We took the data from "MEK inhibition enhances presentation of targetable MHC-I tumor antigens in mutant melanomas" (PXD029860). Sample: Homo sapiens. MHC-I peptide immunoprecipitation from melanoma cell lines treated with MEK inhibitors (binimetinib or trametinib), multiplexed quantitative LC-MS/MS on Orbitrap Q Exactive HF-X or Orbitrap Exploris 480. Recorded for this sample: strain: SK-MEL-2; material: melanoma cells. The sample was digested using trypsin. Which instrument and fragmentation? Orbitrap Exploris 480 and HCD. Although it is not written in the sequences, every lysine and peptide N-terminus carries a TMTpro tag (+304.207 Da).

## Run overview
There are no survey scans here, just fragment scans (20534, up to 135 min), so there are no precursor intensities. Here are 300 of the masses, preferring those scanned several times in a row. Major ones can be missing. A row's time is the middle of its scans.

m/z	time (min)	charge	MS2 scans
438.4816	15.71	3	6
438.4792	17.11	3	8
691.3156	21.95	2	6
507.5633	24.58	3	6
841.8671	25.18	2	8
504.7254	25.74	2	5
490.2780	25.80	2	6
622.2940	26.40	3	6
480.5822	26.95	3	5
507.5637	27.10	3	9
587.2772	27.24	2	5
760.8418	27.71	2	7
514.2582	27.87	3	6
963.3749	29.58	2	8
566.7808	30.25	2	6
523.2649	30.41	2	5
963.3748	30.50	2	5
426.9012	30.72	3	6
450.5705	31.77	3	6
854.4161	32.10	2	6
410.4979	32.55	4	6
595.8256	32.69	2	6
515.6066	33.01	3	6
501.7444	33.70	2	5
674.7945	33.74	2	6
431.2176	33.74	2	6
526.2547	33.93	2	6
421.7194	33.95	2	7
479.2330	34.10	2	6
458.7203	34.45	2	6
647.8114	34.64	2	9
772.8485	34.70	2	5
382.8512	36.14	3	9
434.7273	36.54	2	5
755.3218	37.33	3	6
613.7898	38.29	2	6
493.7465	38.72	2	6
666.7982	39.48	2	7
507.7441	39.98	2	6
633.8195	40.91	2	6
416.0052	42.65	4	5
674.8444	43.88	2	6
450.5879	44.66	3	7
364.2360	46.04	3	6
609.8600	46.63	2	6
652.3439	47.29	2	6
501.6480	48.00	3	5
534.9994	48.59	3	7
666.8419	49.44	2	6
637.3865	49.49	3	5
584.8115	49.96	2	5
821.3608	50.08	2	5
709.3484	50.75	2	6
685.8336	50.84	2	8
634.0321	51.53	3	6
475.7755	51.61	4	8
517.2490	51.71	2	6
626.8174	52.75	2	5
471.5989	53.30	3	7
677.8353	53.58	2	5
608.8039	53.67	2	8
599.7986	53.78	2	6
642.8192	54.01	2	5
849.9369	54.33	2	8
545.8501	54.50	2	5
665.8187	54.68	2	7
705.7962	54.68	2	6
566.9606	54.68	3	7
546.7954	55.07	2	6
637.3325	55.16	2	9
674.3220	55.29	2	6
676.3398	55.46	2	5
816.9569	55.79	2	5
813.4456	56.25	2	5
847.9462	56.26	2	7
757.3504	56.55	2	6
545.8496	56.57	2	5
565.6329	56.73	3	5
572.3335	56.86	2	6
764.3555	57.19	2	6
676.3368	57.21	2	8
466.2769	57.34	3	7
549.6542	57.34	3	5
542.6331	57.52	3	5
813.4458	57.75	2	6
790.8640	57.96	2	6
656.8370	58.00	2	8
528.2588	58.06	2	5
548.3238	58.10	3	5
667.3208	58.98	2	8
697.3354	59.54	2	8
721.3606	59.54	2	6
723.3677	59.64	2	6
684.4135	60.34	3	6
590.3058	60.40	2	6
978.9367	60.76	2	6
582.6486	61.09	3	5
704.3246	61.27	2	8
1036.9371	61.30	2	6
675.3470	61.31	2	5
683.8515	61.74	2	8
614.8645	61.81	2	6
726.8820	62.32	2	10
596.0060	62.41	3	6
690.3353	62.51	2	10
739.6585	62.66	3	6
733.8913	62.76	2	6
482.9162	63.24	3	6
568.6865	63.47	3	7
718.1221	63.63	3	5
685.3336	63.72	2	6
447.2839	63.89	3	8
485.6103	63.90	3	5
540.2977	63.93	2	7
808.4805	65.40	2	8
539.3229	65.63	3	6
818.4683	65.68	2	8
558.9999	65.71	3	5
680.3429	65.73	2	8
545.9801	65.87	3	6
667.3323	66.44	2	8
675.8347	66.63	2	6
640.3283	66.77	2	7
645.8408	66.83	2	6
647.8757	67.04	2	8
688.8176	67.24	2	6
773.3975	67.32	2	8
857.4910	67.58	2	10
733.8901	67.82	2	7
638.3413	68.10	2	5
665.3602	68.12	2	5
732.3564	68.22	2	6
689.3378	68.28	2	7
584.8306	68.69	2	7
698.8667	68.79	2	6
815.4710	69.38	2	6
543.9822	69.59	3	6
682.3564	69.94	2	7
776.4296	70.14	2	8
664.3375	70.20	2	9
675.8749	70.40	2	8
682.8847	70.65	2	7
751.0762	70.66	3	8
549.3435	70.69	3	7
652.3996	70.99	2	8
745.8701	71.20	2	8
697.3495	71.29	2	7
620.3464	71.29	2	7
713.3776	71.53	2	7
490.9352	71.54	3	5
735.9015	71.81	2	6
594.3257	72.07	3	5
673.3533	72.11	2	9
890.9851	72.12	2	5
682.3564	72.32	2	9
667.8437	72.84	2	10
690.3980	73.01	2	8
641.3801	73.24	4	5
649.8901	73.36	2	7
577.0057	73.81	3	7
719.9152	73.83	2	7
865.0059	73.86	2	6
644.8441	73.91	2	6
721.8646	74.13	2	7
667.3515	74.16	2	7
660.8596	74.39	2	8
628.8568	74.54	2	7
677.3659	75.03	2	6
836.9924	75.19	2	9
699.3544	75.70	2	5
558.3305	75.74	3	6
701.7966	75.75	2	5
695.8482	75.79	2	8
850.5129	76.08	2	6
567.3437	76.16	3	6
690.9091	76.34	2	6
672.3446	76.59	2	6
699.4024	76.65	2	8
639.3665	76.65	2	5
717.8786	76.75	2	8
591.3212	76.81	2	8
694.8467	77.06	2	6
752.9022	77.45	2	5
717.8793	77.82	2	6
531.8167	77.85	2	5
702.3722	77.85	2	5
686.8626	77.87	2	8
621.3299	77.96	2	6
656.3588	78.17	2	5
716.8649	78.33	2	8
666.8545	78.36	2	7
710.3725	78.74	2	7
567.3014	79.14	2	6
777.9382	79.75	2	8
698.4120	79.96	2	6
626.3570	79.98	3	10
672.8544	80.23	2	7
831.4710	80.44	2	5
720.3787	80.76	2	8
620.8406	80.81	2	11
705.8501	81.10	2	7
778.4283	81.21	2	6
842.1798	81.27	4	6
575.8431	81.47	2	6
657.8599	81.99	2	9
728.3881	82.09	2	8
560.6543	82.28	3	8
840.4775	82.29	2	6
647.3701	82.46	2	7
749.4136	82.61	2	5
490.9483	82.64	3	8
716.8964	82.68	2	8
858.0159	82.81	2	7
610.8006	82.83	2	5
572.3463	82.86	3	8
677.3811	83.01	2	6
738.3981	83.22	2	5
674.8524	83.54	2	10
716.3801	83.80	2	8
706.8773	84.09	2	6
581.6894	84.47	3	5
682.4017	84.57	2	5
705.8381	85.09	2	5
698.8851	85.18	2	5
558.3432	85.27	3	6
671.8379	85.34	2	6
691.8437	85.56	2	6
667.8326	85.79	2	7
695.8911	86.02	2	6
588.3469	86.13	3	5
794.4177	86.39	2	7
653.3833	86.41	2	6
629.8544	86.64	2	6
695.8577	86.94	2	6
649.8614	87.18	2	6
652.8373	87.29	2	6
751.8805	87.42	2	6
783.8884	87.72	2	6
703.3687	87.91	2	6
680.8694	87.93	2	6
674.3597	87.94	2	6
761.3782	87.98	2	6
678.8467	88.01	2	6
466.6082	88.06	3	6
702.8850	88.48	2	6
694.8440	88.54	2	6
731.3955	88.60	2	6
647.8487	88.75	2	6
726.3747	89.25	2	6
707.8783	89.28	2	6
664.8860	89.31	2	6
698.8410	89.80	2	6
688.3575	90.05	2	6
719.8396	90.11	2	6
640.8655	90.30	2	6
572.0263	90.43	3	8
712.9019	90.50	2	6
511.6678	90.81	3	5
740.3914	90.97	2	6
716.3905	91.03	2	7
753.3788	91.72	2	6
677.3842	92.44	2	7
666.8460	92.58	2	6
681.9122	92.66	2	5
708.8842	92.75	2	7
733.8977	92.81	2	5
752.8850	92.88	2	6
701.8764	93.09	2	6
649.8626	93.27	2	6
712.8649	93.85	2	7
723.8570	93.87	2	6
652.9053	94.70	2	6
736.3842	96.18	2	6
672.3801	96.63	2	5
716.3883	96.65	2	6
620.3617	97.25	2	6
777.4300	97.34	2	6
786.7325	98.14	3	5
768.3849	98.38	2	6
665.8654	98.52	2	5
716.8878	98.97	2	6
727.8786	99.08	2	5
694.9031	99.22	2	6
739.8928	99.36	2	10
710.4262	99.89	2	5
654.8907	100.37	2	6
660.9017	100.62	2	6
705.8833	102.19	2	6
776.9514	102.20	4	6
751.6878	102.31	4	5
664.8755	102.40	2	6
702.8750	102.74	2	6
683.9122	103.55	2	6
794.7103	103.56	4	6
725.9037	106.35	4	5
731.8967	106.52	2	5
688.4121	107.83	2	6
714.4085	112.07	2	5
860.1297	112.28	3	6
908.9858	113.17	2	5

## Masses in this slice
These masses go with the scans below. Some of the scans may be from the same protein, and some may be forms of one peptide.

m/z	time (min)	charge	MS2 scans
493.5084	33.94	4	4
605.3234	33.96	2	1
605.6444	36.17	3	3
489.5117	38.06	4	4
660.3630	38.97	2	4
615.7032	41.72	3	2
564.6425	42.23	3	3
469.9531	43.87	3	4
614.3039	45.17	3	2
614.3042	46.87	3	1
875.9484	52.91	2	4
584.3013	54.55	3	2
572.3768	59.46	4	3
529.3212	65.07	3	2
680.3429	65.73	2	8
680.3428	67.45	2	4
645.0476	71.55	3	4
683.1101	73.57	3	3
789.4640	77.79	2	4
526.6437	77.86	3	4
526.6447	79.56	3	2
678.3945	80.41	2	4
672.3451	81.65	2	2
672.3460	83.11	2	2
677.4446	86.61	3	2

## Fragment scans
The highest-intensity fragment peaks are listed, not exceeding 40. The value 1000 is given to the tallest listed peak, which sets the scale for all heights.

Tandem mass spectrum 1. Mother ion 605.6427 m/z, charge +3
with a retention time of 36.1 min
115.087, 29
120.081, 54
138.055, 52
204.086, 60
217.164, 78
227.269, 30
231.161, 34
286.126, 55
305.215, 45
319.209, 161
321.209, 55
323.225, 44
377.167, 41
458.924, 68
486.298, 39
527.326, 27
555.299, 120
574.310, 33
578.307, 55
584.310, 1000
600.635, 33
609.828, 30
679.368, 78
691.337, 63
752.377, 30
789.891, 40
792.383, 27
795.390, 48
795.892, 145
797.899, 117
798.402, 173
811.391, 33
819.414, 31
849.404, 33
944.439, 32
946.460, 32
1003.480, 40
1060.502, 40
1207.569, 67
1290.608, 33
Labelled peaks:
immonium F 120.081
b1++ 231.161
cleaved tag 305.215
y4 377.167
precursor-CH4SO+++ 584.310
y7 691.337
y8 792.383
y9 849.404
y10 946.460
y11 1003.480
y12 1060.502
y13 1207.569
y14-CH4SO 1290.608
Top hit: RM(+15.99)FGGPGTASRPSSS
Match confidence: very likely
Source protein: Vimentin (VIM, P08670)

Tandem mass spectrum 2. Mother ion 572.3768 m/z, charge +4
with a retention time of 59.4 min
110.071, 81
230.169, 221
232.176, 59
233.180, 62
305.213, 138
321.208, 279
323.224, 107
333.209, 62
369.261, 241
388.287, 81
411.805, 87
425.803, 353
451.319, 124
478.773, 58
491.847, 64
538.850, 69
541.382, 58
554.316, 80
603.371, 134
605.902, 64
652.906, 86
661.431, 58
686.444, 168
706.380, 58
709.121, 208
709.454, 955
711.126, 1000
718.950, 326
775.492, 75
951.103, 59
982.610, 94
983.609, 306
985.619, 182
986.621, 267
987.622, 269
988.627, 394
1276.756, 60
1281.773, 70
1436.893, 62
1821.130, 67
Labelled peaks:
cleaved tag 305.213
b1++ 369.261
b2++ 425.803
y1 451.319
y3++ 491.847
b4++ 538.850
y4++ 541.382
b5++ 603.371
y5++ 605.902
b6++ 652.906
y7++ 718.950
y8++ 775.492
y7 1436.893
Top hit: KLPEEVVKK
Match confidence: near certain
Source protein: U5 small nuclear ribonucleoprotein 200 kDa helicase (SNRNP200, O75643)

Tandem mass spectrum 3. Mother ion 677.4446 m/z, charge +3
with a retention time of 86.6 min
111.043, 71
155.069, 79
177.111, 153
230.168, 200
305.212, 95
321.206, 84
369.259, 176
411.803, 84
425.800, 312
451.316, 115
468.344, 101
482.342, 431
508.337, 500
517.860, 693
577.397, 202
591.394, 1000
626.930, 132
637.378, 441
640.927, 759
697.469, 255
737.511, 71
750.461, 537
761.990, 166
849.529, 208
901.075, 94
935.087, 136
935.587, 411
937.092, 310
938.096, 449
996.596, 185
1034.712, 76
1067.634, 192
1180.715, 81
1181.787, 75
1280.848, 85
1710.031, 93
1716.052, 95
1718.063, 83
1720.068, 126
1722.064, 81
Labelled peaks:
cleaved tag 305.212
b1++ 369.259
b2++ 425.800
y1 451.316
b3++ 482.342
y2 508.337
b4++ 517.860
b5++ 591.394
y3 637.378
b6++ 640.927
b7++ 697.469
b1 737.511
y4 750.461
b8++ 761.990
y5 849.529
y6 996.596
b4 1034.712
y7 1067.634
y8 1180.715
b5 1181.787
b6 1280.848
Top hit: KIIAFVLEGK
Match confidence: near certain
Source protein: Trans-Golgi network integral membrane protein 2 (TGOLN2, O43493)

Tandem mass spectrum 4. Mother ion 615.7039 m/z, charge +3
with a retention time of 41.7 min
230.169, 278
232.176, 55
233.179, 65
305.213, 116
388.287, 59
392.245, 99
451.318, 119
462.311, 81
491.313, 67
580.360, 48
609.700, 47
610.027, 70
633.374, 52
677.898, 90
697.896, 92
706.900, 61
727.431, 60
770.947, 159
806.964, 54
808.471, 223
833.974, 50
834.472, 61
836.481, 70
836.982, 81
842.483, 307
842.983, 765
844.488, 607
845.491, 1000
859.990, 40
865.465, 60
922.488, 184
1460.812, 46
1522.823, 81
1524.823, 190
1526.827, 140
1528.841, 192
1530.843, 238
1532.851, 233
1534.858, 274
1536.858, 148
Labelled peaks:
cleaved tag 305.213
b1 392.245
y1 451.318
b3++ 462.311
b2 491.313
y2 580.360
precursor-H2O+++ 609.700
precursor-NH3+++ 610.027
b8++ 633.374
y8++ 677.898
b9++ 697.896
y9++ 727.431
y6 865.465
y7 922.488
Top hit: SVKGGGGNEK
Match confidence: near certain
Source protein: Probable ATP-dependent RNA helicase DDX46 (DDX46, Q7L014)

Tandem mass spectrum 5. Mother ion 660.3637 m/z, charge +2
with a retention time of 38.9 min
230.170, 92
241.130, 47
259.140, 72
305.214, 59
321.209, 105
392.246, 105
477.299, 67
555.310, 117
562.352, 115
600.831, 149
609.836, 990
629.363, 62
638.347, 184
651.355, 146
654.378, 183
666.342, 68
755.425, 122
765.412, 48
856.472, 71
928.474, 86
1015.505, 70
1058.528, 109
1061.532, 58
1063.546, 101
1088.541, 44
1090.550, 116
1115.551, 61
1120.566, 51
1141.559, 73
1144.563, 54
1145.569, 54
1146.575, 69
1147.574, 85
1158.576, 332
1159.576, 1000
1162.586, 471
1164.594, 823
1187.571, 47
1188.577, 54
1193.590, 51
Labelled peaks:
y2-NH3 259.140
cleaved tag 305.214
b1 392.246
b2 555.310
b8++ 600.831
precursor-H2O++ 651.355
b3 654.378
y6 666.342
b4 755.425
y7 765.412
b5 856.472
y8 928.474
Top hit: SYVTTSTRT
Match confidence: near certain
Source protein: Vimentin (VIM, P08670)

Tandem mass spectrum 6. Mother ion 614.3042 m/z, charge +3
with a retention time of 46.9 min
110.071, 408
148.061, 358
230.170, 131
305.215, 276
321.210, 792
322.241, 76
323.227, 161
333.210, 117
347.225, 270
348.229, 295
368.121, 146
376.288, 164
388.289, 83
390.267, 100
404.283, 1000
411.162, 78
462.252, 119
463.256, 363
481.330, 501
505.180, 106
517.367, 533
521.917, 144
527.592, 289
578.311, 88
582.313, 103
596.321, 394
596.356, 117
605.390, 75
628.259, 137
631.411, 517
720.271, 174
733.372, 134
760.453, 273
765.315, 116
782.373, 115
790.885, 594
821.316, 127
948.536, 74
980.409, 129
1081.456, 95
Labelled peaks:
immonium H 110.071
y1 148.061
cleaved tag 305.215
int(HDD) 368.121
a1 376.288
b1 404.283
int(HHDD) 505.180
b2 517.367
y5 628.259
b3 631.411
b10++ 733.372
b4 760.453
y6 765.315
b11-NH3++ 782.373
b11++ 790.885
b6 948.536
y8 980.409
y9 1081.456
Top hit: VINETSQHHDDLE
Match confidence: near certain
Source protein: Vimentin (VIM, P08670)

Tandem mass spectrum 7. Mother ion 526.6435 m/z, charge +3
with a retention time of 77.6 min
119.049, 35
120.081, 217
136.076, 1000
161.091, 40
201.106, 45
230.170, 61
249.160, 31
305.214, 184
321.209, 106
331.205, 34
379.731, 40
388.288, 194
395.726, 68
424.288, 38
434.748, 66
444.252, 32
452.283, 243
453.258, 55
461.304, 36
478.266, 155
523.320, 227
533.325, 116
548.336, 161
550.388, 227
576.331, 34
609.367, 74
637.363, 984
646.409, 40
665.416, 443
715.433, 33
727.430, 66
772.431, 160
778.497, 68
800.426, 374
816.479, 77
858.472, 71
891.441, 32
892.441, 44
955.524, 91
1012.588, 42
Labelled peaks:
immonium F 120.081
immonium Y 136.076
cleaved tag 305.214
a1 424.288
b1 452.283
b2 523.320
int(DK) 548.336
y2 550.388
a3 609.367
b3 637.363
y3 665.416
a4 772.431
y4 778.497
b4 800.426
Top hit: FANYIDKV
Match confidence: near certain
Source protein: Vimentin (VIM, P08670)

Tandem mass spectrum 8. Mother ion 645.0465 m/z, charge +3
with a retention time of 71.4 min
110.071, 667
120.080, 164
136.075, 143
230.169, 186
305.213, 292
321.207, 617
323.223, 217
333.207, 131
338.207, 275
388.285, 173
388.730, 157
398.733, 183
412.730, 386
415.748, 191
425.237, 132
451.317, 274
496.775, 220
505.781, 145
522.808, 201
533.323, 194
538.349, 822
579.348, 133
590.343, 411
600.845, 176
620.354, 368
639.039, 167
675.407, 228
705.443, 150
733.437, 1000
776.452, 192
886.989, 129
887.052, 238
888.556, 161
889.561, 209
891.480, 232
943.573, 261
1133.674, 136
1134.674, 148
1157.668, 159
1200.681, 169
Labelled peaks:
immonium H 110.071
cleaved tag 305.213
y3++ 338.207
y4++ 388.730
int(PLVD) 425.237
y1 451.317
b2 533.323
y2 538.349
y8++ 600.845
b3 620.354
precursor-H2O+++ 639.039
y3 675.407
a4 705.443
b4 733.437
y4 776.452
y5 891.480
b6 943.573
b8 1157.668
y8 1200.681
Top hit: LDSLPLVDTHSK
Match confidence: near certain
Source protein: Vimentin (VIM, P08670)

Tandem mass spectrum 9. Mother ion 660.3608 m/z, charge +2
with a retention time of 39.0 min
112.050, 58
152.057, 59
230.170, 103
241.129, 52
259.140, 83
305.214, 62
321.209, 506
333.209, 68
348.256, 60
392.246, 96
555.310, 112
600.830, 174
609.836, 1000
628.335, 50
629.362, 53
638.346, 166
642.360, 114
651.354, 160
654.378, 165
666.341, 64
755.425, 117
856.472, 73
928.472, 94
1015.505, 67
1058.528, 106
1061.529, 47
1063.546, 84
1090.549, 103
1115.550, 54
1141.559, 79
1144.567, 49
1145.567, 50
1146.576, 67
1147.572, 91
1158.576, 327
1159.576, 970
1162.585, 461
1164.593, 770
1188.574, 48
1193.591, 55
The same precursor as scan 5 and at about the same time. The peaks in common include that scan's b1, b2, b3, b4, b5, b8++, y6 and y8.
Labelled peaks:
y2-NH3 259.140
cleaved tag 305.214
b1 392.246
b2 555.310
b8++ 600.830
precursor-H2O++ 651.354
b3 654.378
y6 666.341
b4 755.425
b5 856.472
y8 928.472
Top hit: SYVTTSTRT
Match confidence: near certain
Source protein: Vimentin (VIM, P08670)

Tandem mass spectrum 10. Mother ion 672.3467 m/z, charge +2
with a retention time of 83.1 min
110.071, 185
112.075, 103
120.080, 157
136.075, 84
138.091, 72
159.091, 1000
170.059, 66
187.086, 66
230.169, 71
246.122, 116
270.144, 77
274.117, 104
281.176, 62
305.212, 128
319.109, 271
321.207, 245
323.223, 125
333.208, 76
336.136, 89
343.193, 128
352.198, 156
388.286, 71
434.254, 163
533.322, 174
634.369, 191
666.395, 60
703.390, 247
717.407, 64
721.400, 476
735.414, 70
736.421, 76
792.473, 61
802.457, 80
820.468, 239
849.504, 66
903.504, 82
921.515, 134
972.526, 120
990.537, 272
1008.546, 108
Labelled peaks:
immonium W 159.091
int(SW-CO) 246.122
int(SW) 274.117
cleaved tag 305.212
y2 336.136
b1 434.254
b2 533.322
b3 634.369
b4-H2O 703.390
b4 721.400
a5 792.473
b5-H2O 802.457
b5 820.468
b6-H2O 903.504
b6 921.515
b7-H2O 990.537
b7 1008.546
Top hit: EVTSVTSWM
Match confidence: near certain
Source protein: Sorting nexin-14 (SNX14, Q9Y5W7)

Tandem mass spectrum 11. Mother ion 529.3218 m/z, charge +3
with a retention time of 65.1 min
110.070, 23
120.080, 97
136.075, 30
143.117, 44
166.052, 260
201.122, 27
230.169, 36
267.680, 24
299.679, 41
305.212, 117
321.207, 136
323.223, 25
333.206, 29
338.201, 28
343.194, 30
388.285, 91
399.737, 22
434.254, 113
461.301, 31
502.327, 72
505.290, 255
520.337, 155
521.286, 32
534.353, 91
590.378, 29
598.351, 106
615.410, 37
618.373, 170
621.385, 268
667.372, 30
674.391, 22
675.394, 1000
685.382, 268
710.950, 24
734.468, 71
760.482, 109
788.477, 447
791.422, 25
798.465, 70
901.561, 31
Labelled peaks: none
Top hit: unassigned

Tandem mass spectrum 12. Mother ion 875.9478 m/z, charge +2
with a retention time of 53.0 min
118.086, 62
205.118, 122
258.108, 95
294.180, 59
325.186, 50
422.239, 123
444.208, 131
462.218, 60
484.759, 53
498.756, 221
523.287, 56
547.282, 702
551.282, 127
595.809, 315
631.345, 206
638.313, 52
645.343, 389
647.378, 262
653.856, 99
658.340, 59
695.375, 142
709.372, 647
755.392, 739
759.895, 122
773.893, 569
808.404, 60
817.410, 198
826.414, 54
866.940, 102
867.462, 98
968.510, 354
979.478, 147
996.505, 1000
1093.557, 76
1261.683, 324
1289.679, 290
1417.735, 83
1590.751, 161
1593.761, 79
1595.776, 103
Labelled peaks:
y1 118.086
y2 205.118
int(QE) 258.108
int(PPV) 294.180
int(PVQ) 325.186
int(PPVQ) 422.239
y4-H2O 444.208
y4 462.218
b6++ 498.756
b7++ 547.282
int(PPVQE) 551.282
b8++ 595.809
int(PPVQES) 638.313
b9++ 645.343
b3 647.378
y6 658.340
b10++ 709.372
y7 755.392
b11++ 773.893
b12-H2O++ 808.404
b12++ 817.410
precursor-H2O++ 866.940
b5 867.462
a6 968.510
b6-NH3 979.478
b6 996.505
b7 1093.557
a9 1261.683
b9 1289.679
b10 1417.735
Top hit: RADGYEPPVQESV
Match confidence: near certain
Source protein: Small ribosomal subunit protein eS1 (RPS3A, P61247)

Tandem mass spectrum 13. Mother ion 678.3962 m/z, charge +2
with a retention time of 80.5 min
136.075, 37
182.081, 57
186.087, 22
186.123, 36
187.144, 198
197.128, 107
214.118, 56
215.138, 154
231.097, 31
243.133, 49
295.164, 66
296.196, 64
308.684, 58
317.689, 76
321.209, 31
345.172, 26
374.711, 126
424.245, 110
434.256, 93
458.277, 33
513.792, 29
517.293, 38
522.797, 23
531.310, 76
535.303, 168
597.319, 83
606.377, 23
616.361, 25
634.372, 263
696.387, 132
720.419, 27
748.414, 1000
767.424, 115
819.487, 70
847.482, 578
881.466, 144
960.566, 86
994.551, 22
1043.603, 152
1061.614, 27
Labelled peaks:
immonium Y 136.075
y1 182.081
int(VN-CO) 186.123
int(IT-CO) 187.144
int(IT-H2O) 197.128
int(VN) 214.118
int(IT) 215.138
y2 295.164
b1 434.256
b2-H2O 517.293
b2 535.303
a3 606.377
b3-H2O 616.361
b3 634.372
a4 720.419
b4 748.414
a5 819.487
b5 847.482
b6 960.566
b7-H2O 1043.603
b7 1061.614
Top hit: ETVNVITLY
Match confidence: very likely
Source protein: Tumor susceptibility gene 101 protein (TSG101, Q99816)

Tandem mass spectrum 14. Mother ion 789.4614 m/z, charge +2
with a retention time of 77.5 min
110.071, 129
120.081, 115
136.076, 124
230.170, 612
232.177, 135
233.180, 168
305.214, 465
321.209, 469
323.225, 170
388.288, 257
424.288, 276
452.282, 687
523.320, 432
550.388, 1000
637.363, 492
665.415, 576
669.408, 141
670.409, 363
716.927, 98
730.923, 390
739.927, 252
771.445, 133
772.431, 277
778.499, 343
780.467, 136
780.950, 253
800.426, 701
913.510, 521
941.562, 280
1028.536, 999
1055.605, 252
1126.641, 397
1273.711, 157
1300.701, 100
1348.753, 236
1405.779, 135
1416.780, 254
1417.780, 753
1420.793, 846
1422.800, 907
The same neutral mass as scan 7, at another charge and at about the same time. Recurring here: scan 7's b1, b2, b3, b4, y2, y3 and y4.
Labelled peaks:
immonium F 120.081
immonium Y 136.076
cleaved tag 305.214
a1 424.288
b1 452.282
b2 523.320
y2 550.388
b3 637.363
y3 665.415
b7++ 730.923
a4 772.431
y4 778.499
precursor-NH3++ 780.950
b4 800.426
b5 913.510
y5 941.562
b6 1028.536
y6 1055.605
y7 1126.641
Top hit: FANYIDKV
Match confidence: near certain
Source protein: Vimentin (VIM, P08670)

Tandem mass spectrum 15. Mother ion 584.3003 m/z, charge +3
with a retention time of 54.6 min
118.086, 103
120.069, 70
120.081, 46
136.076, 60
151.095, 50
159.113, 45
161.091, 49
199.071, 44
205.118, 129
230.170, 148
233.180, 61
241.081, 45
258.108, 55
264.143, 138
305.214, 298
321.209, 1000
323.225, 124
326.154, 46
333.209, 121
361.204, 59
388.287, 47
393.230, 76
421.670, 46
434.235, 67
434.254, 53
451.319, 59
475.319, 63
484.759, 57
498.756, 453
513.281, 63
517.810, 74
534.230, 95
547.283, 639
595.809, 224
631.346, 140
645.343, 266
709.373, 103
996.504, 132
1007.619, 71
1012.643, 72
Same neutral mass as scan 12, in a different charge state, but 2 min later. Shared peaks include that scan's b6, b6++, b7++, b8++, b9++, b10++, y1 and y2.
Labelled peaks:
y1 118.086
immonium Y 136.076
y2 205.118
cleaved tag 305.214
b5++ 434.235
b6++ 498.756
b7++ 547.283
b8++ 595.809
b9++ 645.343
b10++ 709.373
b6 996.504
Top hit: RADGYEPPVQESV
Match confidence: near certain
Source protein: Small ribosomal subunit protein eS1 (RPS3A, P61247)

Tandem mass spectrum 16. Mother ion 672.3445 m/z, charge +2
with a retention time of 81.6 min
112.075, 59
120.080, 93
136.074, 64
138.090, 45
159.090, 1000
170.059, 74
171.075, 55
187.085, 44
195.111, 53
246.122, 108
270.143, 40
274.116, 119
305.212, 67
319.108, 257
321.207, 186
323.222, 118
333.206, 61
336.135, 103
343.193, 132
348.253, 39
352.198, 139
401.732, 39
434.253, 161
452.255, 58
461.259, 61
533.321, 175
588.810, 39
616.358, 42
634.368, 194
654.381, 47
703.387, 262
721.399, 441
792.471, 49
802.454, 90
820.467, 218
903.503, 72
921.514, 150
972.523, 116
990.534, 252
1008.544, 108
Same precursor as scan 10, but 2 min earlier. The peaks in common include scan 10's b1, b2, b3, b4, b5, b6, b7 and y2.
Labelled peaks:
immonium W 159.090
int(SW-CO) 246.122
int(SW) 274.116
cleaved tag 305.212
y2 336.135
b1 434.253
b2 533.321
b3-H2O 616.358
b3 634.368
b4-H2O 703.387
b4 721.399
a5 792.471
b5-H2O 802.454
b5 820.467
b6-H2O 903.503
b6 921.514
b7-H2O 990.534
b7 1008.544
Top hit: EVTSVTSWM
Match confidence: near certain
Source protein: Sorting nexin-14 (SNX14, Q9Y5W7)

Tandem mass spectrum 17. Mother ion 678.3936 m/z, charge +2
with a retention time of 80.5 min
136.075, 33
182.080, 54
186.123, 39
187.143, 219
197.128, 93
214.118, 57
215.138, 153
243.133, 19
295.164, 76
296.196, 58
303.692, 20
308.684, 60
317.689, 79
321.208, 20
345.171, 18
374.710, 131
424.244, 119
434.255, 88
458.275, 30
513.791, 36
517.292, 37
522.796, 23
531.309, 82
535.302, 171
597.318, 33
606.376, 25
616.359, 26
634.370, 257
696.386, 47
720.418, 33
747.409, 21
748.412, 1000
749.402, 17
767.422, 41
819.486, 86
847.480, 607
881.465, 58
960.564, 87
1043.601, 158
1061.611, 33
Same precursor as scan 13 and at about the same time. The peaks in common include scan 13's b2, b3, b4, b5, b6, b7, y1 and y2.
Labelled peaks:
immonium Y 136.075
y1 182.080
int(VN-CO) 186.123
int(IT-CO) 187.143
int(IT-H2O) 197.128
int(VN) 214.118
int(IT) 215.138
y2 295.164
b1 434.255
b2-H2O 517.292
b2 535.302
a3 606.376
b3-H2O 616.359
b3 634.370
a4 720.418
b4 748.412
a5 819.486
b5 847.480
b6 960.564
b7-H2O 1043.601
b7 1061.611
Top hit: ETVNVITLY
Match confidence: near certain
Source protein: Tumor susceptibility gene 101 protein (TSG101, Q99816)

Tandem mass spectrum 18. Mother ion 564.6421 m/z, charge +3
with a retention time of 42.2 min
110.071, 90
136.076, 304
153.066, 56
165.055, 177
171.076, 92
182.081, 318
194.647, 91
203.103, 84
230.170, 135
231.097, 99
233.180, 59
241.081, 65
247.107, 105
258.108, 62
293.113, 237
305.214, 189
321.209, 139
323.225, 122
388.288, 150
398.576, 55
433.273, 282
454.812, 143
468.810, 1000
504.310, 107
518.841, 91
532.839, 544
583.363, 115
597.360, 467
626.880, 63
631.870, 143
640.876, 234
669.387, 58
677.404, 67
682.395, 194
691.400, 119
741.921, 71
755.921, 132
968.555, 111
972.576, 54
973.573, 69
Labelled peaks:
immonium Y 136.076
y1 182.081
int(TE-CO) 203.103
int(TE) 231.097
int(QE) 258.108
y2-H2O 293.113
cleaved tag 305.214
b1 433.273
b3++ 468.810
b2 504.310
b4++ 532.839
b5++ 597.360
b6-H2O++ 631.870
b6++ 640.876
b7-H2O++ 682.395
b7++ 691.400
b8++ 755.921
Top hit: QAKQESTEY
Match confidence: near certain
Source protein: Vimentin (VIM, P08670)

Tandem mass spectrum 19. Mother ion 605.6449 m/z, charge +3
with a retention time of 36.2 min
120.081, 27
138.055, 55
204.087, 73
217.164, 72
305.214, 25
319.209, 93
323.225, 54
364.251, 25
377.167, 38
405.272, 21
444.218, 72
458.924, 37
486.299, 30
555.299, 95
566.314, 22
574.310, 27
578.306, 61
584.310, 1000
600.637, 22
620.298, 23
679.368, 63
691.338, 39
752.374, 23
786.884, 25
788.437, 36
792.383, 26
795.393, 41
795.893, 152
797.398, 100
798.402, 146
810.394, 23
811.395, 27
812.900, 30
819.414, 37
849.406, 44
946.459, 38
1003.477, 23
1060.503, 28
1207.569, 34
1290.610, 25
Same precursor as scan 1 and at about the same time. Recurring here: that scan's y4, y7, y8, y9, y10, y11, y12 and y13.
Labelled peaks:
immonium F 120.081
cleaved tag 305.214
y4 377.167
precursor-CH4SO+++ 584.310
y6 620.298
y7 691.338
y8 792.383
y9 849.406
y10 946.459
y11 1003.477
y12 1060.503
y13 1207.569
y14-CH4SO 1290.610
Top hit: RM(+15.99)FGGPGTASRPSSS
Match confidence: very likely
Source protein: Vimentin (VIM, P08670)

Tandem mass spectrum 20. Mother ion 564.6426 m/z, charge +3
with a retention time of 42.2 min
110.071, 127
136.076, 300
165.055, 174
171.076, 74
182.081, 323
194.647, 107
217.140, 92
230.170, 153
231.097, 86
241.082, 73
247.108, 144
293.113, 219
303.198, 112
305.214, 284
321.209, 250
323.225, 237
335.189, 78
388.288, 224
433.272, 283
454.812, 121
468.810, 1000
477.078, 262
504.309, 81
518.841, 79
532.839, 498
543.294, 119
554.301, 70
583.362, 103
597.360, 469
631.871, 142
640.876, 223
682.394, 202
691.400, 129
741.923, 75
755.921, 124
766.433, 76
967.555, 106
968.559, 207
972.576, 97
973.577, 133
Same precursor as scan 18 and at about the same time. The peaks in common include that scan's b2, b3++, b4++, b5++, b6++, b7++, b8++ and y1.
Labelled peaks:
immonium Y 136.076
y1 182.081
int(TE) 231.097
y2-H2O 293.113
cleaved tag 305.214
b1 433.272
b3++ 468.810
b2 504.309
b4++ 532.839
b5++ 597.360
b6-H2O++ 631.871
b6++ 640.876
b7-H2O++ 682.394
b7++ 691.400
b8++ 755.921
Top hit: QAKQESTEY
Match confidence: near certain
Source protein: Vimentin (VIM, P08670)

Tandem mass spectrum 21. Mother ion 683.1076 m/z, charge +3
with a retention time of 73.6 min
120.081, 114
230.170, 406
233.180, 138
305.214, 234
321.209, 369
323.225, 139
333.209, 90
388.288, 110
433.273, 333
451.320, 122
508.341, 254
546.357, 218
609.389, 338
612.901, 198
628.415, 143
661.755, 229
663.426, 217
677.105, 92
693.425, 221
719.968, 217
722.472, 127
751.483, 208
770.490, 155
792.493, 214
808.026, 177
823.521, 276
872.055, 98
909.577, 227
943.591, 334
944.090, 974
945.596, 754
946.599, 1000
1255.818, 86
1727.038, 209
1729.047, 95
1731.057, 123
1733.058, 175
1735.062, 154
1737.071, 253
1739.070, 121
Labelled peaks:
immonium F 120.081
cleaved tag 305.214
b1 433.273
y1 451.320
y2 508.341
b2 546.357
y3 609.389
b5++ 612.901
y6++ 628.415
b6++ 663.426
precursor-H2O+++ 677.105
b3 693.425
b7++ 719.968
y4 722.472
y8++ 751.483
b8++ 770.490
b4 792.493
y9++ 808.026
y5 823.521
y6 1255.818
Top hit: QIFVKTLTGK
Match confidence: near certain
Source protein: Ubiquitin-ribosomal protein eL40 fusion protein (UBA52, P62987) (or a close relative)

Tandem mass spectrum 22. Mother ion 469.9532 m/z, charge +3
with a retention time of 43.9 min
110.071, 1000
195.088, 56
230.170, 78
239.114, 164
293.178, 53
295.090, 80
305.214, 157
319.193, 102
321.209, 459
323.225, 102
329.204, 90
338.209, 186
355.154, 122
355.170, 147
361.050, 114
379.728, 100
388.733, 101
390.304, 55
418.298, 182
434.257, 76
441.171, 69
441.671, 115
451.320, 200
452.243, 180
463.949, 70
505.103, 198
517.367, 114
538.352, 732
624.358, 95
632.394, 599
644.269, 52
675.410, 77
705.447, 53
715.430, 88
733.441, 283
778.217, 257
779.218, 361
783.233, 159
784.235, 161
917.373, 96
Compared with scan 8, the neutral mass is about 525.28 Da lighter. The peaks in common include that scan's y1, y2, y3, y3++ and y4++. Shifted by that mass: scan 8's b6 to 418.298 (b1 here), b8 to 632.394 (b3 here).
Labelled peaks:
immonium H 110.071
int(TH) 239.114
cleaved tag 305.214
y3-H2O++ 329.204
y3++ 338.209
y4-H2O++ 379.728
y4++ 388.733
a1 390.304
b1 418.298
int(DTHS) 441.171
y1 451.320
precursor-H2O+++ 463.949
b2 517.367
y2 538.352
b3 632.394
y3 675.410
a4 705.447
b4-H2O 715.430
b4 733.441
Top hit: LVDTHSK
Match confidence: near certain
Source protein: Vimentin (VIM, P08670)

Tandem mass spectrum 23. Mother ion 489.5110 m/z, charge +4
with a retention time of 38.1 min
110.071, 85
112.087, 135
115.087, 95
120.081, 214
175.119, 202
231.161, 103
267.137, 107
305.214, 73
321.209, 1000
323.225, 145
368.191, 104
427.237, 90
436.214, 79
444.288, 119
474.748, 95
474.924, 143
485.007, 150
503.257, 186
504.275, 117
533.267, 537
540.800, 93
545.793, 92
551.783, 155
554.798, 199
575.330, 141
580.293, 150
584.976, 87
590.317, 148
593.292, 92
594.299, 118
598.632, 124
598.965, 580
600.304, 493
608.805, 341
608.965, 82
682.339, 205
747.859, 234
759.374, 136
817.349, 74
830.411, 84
Labelled peaks:
immonium R-NH3 112.087
immonium F 120.081
y1 175.119
b1++ 231.161
y5++ 267.137
cleaved tag 305.214
y11+++ 368.191
b5++ 427.237
y4 436.214
y9++ 474.748
b11+++ 474.924
precursor-H2O++++ 485.007
y10++ 503.257
b7++ 504.275
y5 533.267
b8-H2O++ 545.793
y11++ 551.783
b8++ 554.798
b2-NH3 575.330
y12++ 580.293
b9++ 590.317
y13++ 608.805
y14++ 682.339
y15++ 747.859
y7-NH3 759.374
y8-NH3 830.411
Top hit: RMFGGPGTASRPSSSR
Match confidence: near certain
Source protein: Vimentin (VIM, P08670)

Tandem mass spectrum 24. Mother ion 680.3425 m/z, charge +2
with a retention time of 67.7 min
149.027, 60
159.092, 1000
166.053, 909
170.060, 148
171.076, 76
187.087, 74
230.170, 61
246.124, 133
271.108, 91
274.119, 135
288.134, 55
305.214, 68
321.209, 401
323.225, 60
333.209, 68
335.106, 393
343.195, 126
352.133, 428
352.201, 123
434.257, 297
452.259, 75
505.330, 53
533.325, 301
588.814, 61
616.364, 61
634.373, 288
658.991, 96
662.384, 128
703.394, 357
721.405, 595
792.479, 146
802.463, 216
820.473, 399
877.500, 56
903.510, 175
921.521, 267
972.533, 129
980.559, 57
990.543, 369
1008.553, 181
Compared with scan 10, this peptide measures about 15.99 Da heavier. The peaks in common include that scan's b1, b2, b3, b4, b5, b6 and b7. Shifted by that mass: that scan's y2 to 352.133.
Labelled peaks:
immonium W 159.092
y1 166.053
int(SW-CO) 246.124
int(SW) 274.119
y2-CH4SO 288.134
cleaved tag 305.214
y2 352.133
b1 434.257
a2 505.330
b2 533.325
b3-H2O 616.364
b3 634.373
b4-H2O 703.394
b4 721.405
a5 792.479
b5-H2O 802.463
b5 820.473
b6-H2O 903.510
b6 921.521
a7 980.559
b7-H2O 990.543
b7 1008.553
Top hit: EVTSVTSWM(+15.99)
Match confidence: near certain
Source protein: Sorting nexin-14 (SNX14, Q9Y5W7)

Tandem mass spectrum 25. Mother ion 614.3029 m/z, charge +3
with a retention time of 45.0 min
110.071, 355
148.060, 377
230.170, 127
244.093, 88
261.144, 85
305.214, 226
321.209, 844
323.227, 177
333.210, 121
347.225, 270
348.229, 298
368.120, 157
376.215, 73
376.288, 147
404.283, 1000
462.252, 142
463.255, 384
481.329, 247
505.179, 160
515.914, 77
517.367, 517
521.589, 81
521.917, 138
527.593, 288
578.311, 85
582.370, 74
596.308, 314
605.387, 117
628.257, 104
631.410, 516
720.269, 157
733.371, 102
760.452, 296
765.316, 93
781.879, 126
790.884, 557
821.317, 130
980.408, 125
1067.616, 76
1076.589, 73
Same precursor as scan 6, but 2 min earlier. The peaks in common include scan 6's b3, b4, b10++, b11++, y1, y5, y6 and y8.
Labelled peaks:
immonium H 110.071
y1 148.060
int(NE) 244.093
y2 261.144
cleaved tag 305.214
int(HDD) 368.120
a1 376.288
b1 404.283
int(HHDD) 505.179
b2 517.367
y5 628.257
b3 631.410
b10++ 733.371
b4 760.452
y6 765.316
b11-H2O++ 781.879
b11++ 790.884
y8 980.408
b7 1076.589
Top hit: VINETSQHHDDLE
Match confidence: near certain
Source protein: Vimentin (VIM, P08670)

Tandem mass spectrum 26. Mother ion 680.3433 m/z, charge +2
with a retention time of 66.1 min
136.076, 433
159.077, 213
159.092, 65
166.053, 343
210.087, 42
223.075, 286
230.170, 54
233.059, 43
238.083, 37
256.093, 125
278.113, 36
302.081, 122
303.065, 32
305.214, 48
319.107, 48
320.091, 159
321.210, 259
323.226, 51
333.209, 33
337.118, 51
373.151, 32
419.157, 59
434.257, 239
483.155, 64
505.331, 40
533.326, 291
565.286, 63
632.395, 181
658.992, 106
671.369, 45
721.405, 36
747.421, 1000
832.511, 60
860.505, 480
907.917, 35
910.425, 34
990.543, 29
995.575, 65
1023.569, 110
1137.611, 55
The same precursor as scan 24, but 2 min earlier. The peaks in common include that scan's b1, b2, b4 and y1.
Labelled peaks:
immonium W 159.092
y1 166.053
cleaved tag 305.214
b1 434.257
a2 505.331
b2 533.326
b4 721.405
b7-H2O 990.543
Top hit: EVTSVTSWM(+15.99)
Match confidence: near certain
Source protein: Sorting nexin-14 (SNX14, Q9Y5W7)

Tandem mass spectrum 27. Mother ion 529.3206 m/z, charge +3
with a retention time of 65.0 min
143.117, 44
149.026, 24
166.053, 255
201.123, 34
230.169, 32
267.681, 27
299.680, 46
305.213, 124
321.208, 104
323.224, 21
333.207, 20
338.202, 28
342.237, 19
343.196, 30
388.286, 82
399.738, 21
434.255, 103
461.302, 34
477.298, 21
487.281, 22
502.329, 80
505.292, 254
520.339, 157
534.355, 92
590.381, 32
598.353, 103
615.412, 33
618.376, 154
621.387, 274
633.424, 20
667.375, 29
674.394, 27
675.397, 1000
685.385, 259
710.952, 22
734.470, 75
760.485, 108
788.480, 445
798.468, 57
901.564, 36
Labelled peaks:
y2-CH4SO++ 267.681
y2++ 299.680
cleaved tag 305.213
y3++ 343.196
y4++ 399.738
y2-CH4SO 534.355
y2 598.353
y3-CH4SO 621.387
y3-H2O 667.375
y3 685.385
y4-CH4SO 734.470
a5 760.485
b5 788.480
y4 798.468
b6 901.564
Top hit: ALVAELSM(+15.99)K
Match confidence: long shot
Source protein: Coiled-coil domain-containing protein 146 (CCDC146, Q8IYE0), if the peptide is right

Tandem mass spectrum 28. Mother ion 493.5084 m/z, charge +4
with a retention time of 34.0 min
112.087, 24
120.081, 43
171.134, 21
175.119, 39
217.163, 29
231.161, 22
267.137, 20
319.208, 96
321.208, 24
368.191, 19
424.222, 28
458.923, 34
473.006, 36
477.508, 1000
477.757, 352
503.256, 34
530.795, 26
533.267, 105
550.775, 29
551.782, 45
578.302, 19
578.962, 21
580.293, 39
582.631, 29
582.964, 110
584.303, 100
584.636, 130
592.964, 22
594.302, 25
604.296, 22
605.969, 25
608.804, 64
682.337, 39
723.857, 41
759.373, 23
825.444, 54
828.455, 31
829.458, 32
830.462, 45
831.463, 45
Relative to scan 23, the neutral mass is about 15.99 Da heavier. Shared peaks include scan 23's y5, y5++, y10++, y11++, y11+++, y12++, y13++ and y14++.
Labelled peaks:
immonium R-NH3 112.087
immonium F 120.081
y1 175.119
b1++ 231.161
y5++ 267.137
y11+++ 368.191
y8++ 424.222
precursor-CH4SO++++ 477.508
precursor-CH4SO++++ iso1 477.757
y10++ 503.256
y5 533.267
y11++ 551.782
y12++ 580.293
y13++ 608.804
y14++ 682.337
y7-NH3 759.373
Top hit: RM(+15.99)FGGPGTASRPSSSR
Match confidence: near certain
Source protein: Vimentin (VIM, P08670)

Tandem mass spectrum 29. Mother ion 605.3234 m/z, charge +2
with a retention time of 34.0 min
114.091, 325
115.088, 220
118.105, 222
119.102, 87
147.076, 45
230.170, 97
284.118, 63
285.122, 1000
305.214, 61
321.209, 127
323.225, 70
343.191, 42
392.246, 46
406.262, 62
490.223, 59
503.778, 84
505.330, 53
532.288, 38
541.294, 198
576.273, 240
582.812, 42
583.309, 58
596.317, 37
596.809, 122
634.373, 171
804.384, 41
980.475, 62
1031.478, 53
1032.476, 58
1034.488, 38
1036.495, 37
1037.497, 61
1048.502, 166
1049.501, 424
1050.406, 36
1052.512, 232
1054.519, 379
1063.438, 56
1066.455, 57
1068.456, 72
Labelled peaks:
y1 147.076
cleaved tag 305.214
b1 406.262
b6++ 503.778
b2 505.330
b7++ 532.288
y5 576.273
precursor-H2O++ 596.317
precursor-NH3++ 596.809
b3 634.373
y7 804.384
Top hit: TVETRDGQ
Match confidence: very likely
Source protein: Vimentin (VIM, P08670)

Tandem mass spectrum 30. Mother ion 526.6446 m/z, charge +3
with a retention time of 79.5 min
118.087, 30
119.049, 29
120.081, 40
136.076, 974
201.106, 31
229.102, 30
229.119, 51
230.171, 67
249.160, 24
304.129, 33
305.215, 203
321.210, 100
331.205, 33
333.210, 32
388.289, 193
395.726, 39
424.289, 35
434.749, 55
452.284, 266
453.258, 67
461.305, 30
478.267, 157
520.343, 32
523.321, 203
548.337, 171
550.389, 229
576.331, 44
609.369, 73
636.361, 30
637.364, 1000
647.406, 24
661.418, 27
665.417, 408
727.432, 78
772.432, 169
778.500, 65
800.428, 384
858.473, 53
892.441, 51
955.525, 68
The same precursor as scan 7, but 2 min later. Shared peaks include scan 7's b1, b2, b3, b4, y2, y3 and y4.
Labelled peaks:
y1 118.087
immonium F 120.081
immonium Y 136.076
int(ID) 229.119
cleaved tag 305.215
y3++ 333.210
a1 424.289
b1 452.284
int(DK-CO) 520.343
b2 523.321
int(DK) 548.337
y2 550.389
a3 609.369
b3 637.364
y3-H2O 647.406
int(IDK) 661.418
y3 665.417
a4 772.432
y4 778.500
b4 800.428
Top hit: FANYIDKV
Match confidence: near certain
Source protein: Vimentin (VIM, P08670)

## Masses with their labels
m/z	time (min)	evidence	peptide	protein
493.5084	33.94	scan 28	RM(+15.99)FGGPGTASRPSSSR	VIM
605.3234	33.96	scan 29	TVETRDGQ	VIM
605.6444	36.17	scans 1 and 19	RM(+15.99)FGGPGTASRPSSS	VIM
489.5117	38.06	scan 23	RMFGGPGTASRPSSSR	VIM
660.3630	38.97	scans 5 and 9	SYVTTSTRT	VIM
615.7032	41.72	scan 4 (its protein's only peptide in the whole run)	SVKGGGGNEK	DDX46 (rests on one peptide)
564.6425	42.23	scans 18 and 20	QAKQESTEY	VIM
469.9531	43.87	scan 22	LVDTHSK	VIM
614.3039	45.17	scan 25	VINETSQHHDDLE	VIM
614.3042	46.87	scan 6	VINETSQHHDDLE	VIM
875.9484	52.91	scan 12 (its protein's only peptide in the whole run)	RADGYEPPVQESV	RPS3A (rests on one peptide)
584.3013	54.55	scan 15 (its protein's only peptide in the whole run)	RADGYEPPVQESV	RPS3A (rests on one peptide)
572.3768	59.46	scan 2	KLPEEVVKK	SNRNP200
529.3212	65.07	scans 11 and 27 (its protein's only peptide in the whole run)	ALVAELSM(+15.99)K (only a guess)	CCDC146, if the peptide is right (rests on one peptide)
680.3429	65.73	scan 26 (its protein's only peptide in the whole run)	EVTSVTSWM(+15.99)	SNX14 (rests on one peptide)
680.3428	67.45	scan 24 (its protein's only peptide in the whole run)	EVTSVTSWM(+15.99)	SNX14 (rests on one peptide)
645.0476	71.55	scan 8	LDSLPLVDTHSK	VIM
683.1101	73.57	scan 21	QIFVKTLTGK	UBA52 (or a close relative)
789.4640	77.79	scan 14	FANYIDKV	VIM
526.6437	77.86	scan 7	FANYIDKV	VIM
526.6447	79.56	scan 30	FANYIDKV	VIM
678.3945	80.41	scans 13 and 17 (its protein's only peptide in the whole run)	ETVNVITLY	TSG101 (rests on one peptide)
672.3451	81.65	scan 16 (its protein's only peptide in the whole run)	EVTSVTSWM	SNX14 (rests on one peptide)
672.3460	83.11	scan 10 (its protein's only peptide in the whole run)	EVTSVTSWM	SNX14 (rests on one peptide)
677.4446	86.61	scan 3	KIIAFVLEGK	TGOLN2

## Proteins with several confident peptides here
- Scans 1, 5, 6, 7, 8, 9, 14, 18, 19, 20, 22, 23, 25, 28, 29 and 30: 9 peptides of Vimentin (VIM, P08670). These scans cover residues 13-37, 114-121, 311-319, 428-439 and 446-466 of its 466 residues.